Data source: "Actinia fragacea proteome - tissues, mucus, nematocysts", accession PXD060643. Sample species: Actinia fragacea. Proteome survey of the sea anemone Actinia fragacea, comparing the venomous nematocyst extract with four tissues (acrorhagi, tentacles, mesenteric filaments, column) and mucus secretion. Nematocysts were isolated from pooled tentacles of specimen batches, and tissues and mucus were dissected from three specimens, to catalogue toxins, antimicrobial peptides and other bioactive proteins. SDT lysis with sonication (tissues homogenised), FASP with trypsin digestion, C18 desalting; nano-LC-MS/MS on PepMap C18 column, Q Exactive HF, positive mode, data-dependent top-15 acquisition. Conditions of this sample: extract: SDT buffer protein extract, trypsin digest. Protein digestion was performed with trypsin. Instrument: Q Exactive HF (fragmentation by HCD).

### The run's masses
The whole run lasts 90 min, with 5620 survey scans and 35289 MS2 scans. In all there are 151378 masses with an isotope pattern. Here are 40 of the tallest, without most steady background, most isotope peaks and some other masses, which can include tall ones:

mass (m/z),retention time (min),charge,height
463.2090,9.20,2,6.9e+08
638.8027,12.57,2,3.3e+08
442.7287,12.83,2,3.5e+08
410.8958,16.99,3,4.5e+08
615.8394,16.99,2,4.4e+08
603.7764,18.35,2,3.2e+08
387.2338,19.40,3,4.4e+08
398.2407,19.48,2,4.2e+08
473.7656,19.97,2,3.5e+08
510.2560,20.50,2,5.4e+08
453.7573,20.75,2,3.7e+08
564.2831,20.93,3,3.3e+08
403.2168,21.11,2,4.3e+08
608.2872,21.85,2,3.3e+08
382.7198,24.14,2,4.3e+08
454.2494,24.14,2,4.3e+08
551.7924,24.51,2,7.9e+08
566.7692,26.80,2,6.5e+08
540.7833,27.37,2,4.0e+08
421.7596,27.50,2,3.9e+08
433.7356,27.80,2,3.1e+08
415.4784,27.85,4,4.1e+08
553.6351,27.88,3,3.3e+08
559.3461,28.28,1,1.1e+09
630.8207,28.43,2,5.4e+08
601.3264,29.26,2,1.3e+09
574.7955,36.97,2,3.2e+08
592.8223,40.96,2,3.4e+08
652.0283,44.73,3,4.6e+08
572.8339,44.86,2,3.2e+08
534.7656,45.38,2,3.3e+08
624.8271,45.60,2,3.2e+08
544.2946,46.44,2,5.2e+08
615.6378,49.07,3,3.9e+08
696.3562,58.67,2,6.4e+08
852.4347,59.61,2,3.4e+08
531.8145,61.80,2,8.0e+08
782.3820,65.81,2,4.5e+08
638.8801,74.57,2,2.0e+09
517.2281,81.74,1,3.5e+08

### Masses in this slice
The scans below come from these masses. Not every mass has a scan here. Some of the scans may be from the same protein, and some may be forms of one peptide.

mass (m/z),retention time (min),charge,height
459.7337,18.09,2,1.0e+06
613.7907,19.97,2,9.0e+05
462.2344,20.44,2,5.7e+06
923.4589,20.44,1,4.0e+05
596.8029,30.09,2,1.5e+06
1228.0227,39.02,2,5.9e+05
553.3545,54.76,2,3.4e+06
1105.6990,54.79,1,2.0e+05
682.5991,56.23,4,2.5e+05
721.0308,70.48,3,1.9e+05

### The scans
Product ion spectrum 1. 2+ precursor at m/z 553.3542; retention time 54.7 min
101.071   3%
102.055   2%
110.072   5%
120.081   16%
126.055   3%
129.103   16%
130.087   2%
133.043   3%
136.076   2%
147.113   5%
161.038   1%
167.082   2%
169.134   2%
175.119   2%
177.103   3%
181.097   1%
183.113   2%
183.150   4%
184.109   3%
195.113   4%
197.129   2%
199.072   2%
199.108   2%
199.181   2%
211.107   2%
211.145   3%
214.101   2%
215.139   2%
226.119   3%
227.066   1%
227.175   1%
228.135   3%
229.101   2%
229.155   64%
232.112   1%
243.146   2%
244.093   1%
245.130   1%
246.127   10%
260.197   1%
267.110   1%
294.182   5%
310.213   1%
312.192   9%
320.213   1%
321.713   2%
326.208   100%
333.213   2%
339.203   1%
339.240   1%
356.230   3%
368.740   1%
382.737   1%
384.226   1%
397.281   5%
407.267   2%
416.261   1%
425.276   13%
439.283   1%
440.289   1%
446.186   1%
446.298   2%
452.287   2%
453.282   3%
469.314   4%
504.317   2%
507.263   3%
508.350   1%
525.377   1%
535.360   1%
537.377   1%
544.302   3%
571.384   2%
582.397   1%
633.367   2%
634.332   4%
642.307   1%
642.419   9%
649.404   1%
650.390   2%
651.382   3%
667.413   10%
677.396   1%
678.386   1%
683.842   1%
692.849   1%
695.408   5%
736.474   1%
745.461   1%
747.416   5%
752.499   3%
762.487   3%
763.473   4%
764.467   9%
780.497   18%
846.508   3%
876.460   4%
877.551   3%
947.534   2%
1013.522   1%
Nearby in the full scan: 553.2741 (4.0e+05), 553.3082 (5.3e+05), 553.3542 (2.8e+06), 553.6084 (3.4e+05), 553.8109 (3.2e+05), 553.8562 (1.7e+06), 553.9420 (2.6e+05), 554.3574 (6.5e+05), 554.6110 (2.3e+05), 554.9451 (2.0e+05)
Identified fragments:
mz,ion
181.097,int PT-18
195.113,int PP
197.129,int TL-18
199.108,int PT
199.181,int LL-28
211.107,b2-17
211.145,y2-18
215.139,int TL
227.175,int LL
228.135,b2
229.155,y2
243.146,int NK
294.182,int PTL-18
312.192,int PTL
326.208,y3
339.203,b3-17
356.230,b3
425.276,int PTLL
440.289,int KPTL
453.282,b4
649.404,b6-18
650.390,b6-17
667.413,b6
752.499,a7
762.487,b7-18
763.473,b7-17
780.497,b7
877.551,b8
ID: LNKPTLLPPI [very high]
From: Ankyrin-3-like (LOC116290152, A0A6P8H994, Actinia tenebrosa)

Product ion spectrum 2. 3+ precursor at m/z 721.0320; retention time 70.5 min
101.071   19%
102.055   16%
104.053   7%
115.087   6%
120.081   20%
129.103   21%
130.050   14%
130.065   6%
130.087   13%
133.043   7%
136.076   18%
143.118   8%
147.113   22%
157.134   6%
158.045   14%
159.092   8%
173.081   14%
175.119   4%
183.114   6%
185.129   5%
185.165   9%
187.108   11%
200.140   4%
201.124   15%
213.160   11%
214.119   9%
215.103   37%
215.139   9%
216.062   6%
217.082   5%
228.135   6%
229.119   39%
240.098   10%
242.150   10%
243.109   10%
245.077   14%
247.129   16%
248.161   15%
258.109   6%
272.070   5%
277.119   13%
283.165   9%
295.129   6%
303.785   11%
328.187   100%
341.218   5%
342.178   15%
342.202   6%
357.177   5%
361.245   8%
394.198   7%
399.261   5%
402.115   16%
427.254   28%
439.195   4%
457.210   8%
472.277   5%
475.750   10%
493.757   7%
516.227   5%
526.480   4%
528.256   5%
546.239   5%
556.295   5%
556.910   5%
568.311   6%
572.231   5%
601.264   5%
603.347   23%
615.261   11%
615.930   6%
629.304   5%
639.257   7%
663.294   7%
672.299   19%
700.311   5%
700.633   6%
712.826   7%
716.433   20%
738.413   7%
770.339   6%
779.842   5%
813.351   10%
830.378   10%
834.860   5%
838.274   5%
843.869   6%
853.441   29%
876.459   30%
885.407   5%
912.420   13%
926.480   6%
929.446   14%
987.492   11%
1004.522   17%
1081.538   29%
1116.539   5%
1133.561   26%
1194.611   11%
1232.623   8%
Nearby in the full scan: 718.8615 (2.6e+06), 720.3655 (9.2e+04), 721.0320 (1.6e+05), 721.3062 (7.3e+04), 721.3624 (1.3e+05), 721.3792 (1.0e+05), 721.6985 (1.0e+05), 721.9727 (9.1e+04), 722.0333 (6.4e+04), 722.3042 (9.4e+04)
Identified fragments:
mz,ion
101.071,imm. Q
102.055,imm. E
129.103,y1-18
130.087,y1-17
133.043,imm. C(cam)
147.113,y1
159.092,imm. W
214.119,b2
248.161,y2
328.187,int VVE
342.178,b3
357.177,int VEQ
361.245,y3
472.277,y4-17
493.757,y8-18(2+)
516.227,int QC[Carbamidomethyl]LN
528.256,b4
603.347,y5
629.304,b5
716.433,y6
813.351,b7-17
830.378,b7
876.459,y7
912.420,b8-17
929.446,b8
987.492,y8-17
1004.522,y8
1116.539,y9-17
1133.561,y9
1232.623,y10
ID: VNQWTSNVVEQC[Carbamidomethyl]LNQLTK [very high]
From: Dynein light chain Tctex-type 1 (LOC116292214, A0A6P8HRM8, Actinia tenebrosa)

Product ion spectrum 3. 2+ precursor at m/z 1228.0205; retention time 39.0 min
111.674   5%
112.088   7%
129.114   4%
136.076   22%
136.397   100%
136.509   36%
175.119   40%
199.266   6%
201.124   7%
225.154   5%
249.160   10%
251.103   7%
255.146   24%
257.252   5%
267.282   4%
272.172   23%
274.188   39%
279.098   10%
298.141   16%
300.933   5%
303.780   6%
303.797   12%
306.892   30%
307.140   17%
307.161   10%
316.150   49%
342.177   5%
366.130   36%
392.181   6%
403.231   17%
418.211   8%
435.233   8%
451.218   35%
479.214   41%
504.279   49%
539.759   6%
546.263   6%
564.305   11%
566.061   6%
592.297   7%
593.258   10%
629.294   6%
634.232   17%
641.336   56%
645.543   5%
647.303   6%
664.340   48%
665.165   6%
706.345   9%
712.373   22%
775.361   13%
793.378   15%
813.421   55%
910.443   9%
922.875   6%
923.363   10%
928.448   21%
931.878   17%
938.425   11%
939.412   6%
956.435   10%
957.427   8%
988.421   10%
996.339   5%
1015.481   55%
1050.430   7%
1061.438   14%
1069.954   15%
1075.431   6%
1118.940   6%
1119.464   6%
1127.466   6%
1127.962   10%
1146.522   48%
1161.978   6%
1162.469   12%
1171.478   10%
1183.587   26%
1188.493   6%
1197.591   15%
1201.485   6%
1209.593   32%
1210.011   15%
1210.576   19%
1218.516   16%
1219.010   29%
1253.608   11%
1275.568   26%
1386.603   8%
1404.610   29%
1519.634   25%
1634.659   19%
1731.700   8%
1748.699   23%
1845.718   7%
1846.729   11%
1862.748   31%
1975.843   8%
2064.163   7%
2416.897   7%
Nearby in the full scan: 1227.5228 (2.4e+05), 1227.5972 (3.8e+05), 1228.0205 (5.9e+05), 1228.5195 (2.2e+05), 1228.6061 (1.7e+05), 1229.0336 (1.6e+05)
Identified fragments: nothing assigned
ID: unassigned

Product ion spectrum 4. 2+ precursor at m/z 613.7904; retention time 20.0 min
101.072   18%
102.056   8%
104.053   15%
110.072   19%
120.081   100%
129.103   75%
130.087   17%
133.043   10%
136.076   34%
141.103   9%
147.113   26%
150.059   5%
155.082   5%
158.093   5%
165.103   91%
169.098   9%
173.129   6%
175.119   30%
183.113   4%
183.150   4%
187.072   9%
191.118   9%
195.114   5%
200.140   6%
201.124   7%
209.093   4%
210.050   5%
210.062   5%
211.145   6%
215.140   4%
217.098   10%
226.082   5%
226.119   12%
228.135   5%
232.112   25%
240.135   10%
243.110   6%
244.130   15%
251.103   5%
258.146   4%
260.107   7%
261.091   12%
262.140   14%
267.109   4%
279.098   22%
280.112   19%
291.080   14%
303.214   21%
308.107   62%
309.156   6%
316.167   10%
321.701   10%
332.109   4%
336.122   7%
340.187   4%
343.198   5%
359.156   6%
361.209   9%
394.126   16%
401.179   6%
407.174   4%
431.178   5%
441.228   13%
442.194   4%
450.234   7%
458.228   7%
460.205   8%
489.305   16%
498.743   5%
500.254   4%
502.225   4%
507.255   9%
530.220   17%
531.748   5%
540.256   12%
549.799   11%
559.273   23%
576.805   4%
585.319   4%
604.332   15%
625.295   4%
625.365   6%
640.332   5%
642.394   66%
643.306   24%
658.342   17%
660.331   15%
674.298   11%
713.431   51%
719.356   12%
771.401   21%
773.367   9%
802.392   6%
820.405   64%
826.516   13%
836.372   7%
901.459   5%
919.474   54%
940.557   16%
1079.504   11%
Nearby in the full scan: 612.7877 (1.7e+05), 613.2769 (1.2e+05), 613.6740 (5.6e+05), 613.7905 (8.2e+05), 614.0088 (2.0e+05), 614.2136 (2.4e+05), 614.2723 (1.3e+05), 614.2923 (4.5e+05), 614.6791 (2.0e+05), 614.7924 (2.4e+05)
Identified fragments:
mz,ion
120.081,imm. F
129.103,y1-18
130.087,y1-17
133.043,imm. C(cam)
147.113,y1
244.130,y2-18
262.140,y2
280.112,a2
308.107,b2
332.109,int TDD
343.198,y3-18
359.156,int DDK
361.209,y3
407.174,b3
431.178,int VTDD
458.228,int DDKV
460.205,int TDDK
489.305,y4
531.748,y9-17(2+)
540.256,y9(2+)
604.332,y5
719.356,y6
802.392,y7-18
820.405,y7
901.459,y8-18
919.474,y8
1079.504,y9
ID: FC[Carbamidomethyl]VTDDKVDK [very high]
From: Ankyrin-3-like (LOC116290152, A0A6P8H994, Actinia tenebrosa)

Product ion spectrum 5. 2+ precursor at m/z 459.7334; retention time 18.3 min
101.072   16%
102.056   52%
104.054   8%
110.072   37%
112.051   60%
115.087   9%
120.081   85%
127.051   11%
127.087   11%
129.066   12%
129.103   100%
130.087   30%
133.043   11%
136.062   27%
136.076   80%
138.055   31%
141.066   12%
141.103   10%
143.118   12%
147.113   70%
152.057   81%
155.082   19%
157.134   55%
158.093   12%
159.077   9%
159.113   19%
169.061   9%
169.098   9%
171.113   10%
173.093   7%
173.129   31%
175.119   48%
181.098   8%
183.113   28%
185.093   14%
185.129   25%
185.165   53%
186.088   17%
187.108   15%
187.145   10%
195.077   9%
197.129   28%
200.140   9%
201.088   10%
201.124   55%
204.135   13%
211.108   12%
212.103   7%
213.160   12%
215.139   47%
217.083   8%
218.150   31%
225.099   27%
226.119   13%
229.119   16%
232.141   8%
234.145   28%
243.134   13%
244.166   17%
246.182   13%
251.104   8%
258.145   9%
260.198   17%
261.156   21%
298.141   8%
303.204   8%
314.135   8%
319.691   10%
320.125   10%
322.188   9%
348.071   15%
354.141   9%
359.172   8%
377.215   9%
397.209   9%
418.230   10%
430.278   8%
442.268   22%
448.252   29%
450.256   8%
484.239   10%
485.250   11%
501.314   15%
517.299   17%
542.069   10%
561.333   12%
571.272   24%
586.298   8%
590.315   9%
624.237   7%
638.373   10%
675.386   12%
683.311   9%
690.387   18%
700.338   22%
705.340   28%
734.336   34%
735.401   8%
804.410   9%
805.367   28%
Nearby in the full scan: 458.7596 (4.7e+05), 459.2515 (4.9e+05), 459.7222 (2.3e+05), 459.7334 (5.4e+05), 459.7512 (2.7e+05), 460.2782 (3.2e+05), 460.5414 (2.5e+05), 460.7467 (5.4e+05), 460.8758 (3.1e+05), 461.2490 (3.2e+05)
Identified fragments:
mz,ion
129.103,y1-18
130.087,y1-17
136.076,imm. Y
147.113,y1
157.134,a2
185.129,b2
234.145,y2
397.209,y3
484.239,y4
571.272,y5
734.336,y6
805.367,y7
ID: LAYSSYSK [very high]
From: Ankyrin-3-like (LOC116290152, A0A6P8H994, Actinia tenebrosa)

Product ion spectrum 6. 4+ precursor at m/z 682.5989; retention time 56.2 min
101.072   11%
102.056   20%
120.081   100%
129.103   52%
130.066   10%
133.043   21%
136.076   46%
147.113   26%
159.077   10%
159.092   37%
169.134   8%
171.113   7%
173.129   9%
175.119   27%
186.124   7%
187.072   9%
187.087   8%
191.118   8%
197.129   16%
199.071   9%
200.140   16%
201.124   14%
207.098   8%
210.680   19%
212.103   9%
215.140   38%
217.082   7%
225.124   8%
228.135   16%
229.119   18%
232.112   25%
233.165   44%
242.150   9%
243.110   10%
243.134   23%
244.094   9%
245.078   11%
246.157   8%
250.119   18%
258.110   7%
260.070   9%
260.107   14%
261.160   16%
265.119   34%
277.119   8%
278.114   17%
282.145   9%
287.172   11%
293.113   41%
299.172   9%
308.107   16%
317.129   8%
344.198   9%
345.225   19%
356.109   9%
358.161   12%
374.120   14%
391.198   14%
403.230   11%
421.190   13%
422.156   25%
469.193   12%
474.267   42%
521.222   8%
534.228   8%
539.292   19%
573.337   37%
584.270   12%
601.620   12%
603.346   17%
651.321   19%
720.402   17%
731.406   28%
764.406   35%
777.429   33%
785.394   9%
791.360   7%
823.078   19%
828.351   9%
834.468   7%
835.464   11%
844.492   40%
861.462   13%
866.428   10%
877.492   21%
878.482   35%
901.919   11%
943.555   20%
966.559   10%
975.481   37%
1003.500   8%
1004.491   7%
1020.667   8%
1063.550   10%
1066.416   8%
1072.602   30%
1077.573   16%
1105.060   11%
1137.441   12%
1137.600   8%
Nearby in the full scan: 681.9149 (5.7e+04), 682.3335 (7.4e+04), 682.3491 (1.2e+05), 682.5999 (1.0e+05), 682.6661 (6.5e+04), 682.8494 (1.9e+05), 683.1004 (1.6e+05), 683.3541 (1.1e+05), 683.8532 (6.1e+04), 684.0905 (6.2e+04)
Identified fragments:
mz,ion
101.072,imm. Q
102.056,imm. E
120.081,imm. F
133.043,imm. C(cam)
175.119,y1
233.165,a2
246.157,y2
261.160,b2
287.172,y5(2+)
345.225,y3
421.190,b3
474.267,y4
573.337,y5
720.402,y6
777.429,y7
823.078,y22(3+)
878.482,y8
1004.491,b18(2+)
1063.550,y10
ID: IFC[Carbamidomethyl]VTDDKVDKTLEGQTGFVEVAR [high]
From: Ankyrin-3-like (LOC116290152, A0A6P8H994, Actinia tenebrosa)

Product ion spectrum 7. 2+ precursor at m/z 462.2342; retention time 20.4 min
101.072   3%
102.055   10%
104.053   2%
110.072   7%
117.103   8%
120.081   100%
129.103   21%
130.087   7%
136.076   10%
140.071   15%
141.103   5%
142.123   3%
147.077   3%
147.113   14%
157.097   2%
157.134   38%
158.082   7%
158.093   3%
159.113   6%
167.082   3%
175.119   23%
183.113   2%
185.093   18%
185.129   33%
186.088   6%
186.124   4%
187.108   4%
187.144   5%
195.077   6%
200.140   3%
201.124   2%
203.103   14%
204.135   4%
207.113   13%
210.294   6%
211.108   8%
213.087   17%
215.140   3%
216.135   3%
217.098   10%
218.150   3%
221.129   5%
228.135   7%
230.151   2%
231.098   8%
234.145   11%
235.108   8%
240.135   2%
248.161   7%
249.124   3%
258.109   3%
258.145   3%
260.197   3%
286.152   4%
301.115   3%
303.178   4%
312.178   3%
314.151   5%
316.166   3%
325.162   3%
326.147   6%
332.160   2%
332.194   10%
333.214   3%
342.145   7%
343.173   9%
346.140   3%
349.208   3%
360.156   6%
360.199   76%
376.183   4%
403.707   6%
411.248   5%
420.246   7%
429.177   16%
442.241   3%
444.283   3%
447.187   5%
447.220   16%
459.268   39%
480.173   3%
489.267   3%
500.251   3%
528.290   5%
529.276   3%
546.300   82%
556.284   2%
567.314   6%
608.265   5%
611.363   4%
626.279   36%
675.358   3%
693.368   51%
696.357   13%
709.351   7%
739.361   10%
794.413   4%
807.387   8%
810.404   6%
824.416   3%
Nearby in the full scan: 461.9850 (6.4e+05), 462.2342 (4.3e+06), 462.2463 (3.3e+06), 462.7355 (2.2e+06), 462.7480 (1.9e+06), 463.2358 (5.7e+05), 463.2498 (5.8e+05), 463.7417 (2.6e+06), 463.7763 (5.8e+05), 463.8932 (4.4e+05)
Identified fragments:
mz,ion
101.072,imm. Q
102.055,a1
120.081,imm. F
129.103,int VG-28
157.097,int VG
158.093,y1-17
159.113,int SV-28
175.119,y1
186.088,int GQ
187.108,int SV
203.103,a2
207.113,int FS-28
213.087,b2-18
217.098,int FS-18
221.129,int TF-28
231.098,b2
235.108,int FS
249.124,int TF
286.152,y2-17
303.178,y2
343.173,y3-17
360.156,b3-18
360.199,y3
442.241,y4-17
447.187,b4-18
459.268,y4
528.290,y5-18
529.276,y5-17
546.300,y5
675.358,y6-18
693.368,y6
794.413,y7
ID: ETFSVGQR [very high]
From: Ankyrin-3-like (LOC116290152, A0A6P8H994, Actinia tenebrosa)

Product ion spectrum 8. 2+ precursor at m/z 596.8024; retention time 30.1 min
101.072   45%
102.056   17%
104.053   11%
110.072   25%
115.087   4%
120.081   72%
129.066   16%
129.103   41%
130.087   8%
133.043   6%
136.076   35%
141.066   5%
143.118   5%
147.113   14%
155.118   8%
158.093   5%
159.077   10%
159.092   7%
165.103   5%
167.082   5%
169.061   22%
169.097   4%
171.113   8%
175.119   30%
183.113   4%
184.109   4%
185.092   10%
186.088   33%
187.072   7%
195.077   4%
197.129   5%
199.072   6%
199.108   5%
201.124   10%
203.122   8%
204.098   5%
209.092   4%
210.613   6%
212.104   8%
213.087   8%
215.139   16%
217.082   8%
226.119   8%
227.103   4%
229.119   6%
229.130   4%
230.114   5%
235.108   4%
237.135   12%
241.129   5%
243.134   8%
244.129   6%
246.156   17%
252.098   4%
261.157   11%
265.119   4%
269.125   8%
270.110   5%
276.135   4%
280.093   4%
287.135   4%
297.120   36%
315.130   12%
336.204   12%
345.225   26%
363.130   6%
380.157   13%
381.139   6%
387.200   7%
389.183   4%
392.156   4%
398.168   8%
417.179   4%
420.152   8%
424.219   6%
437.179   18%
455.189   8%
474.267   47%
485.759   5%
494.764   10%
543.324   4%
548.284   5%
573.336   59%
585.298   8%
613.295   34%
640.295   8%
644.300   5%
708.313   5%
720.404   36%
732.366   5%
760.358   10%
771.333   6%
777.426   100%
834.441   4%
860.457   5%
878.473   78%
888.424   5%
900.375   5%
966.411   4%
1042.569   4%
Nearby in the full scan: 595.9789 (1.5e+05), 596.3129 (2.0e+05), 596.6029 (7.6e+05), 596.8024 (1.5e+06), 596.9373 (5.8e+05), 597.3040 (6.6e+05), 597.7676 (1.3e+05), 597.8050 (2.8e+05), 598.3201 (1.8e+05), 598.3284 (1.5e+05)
Compared with scan 6, the neutral mass is about 1534.78 Da lighter. The peaks in common include scan 6's y1, y2, y3, y4, y5, y6, y7 and y8.
Identified fragments:
mz,ion
101.072,imm. Q
102.056,a1
120.081,imm. F
143.118,int VA-28
158.093,y1-17
159.077,a2
169.061,b2-18
171.113,int VA
175.119,y1
186.088,int GQ
187.072,b2
201.124,int VE-28
212.104,int QT-18
229.119,int VE
229.130,y2-17
230.114,int QT
246.156,y2
287.135,a3
297.120,b3-18
315.130,b3
345.225,y3
398.168,b4-18
455.189,b5-18
474.267,y4
494.764,y9-18(2+)
573.336,y5
720.404,y6
777.426,y7
860.457,y8-18
878.473,y8
ID: EGQTGFVEVAR [very high]
From: Ankyrin-3-like (LOC116290152, A0A6P8H994, Actinia tenebrosa)

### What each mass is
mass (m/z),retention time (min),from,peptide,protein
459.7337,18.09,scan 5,LAYSSYSK,Ankyrin-3-like (A0A6P8H994)
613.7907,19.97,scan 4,FC[Carbamidomethyl]VTDDKVDK,Ankyrin-3-like (A0A6P8H994)
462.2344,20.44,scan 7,ETFSVGQR,Ankyrin-3-like (A0A6P8H994)
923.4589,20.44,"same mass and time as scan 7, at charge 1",ETFSVGQR,Ankyrin-3-like (A0A6P8H994)
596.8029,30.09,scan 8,EGQTGFVEVAR,Ankyrin-3-like (A0A6P8H994)
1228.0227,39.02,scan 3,no label,-
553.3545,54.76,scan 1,LNKPTLLPPI,Ankyrin-3-like (A0A6P8H994)
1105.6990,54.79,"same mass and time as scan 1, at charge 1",LNKPTLLPPI,Ankyrin-3-like (A0A6P8H994)
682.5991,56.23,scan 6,IFC[Carbamidomethyl]VTDDKVDKTLEGQTGFVEVAR,Ankyrin-3-like (A0A6P8H994)
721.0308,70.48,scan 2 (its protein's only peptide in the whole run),VNQWTSNVVEQC[Carbamidomethyl]LNQLTK,Dynein light chain Tctex-type 1 (A0A6P8HRM8) (rests on one peptide)

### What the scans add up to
- Scans 1, 4, 5, 6, 7 and 8: 6 peptides of Ankyrin-3-like (LOC116290152, A0A6P8H994, Actinia tenebrosa). These scans cover residues 998-1007, 1109-1116, 1296-1319 and 1496-1503 of its 1627 residues.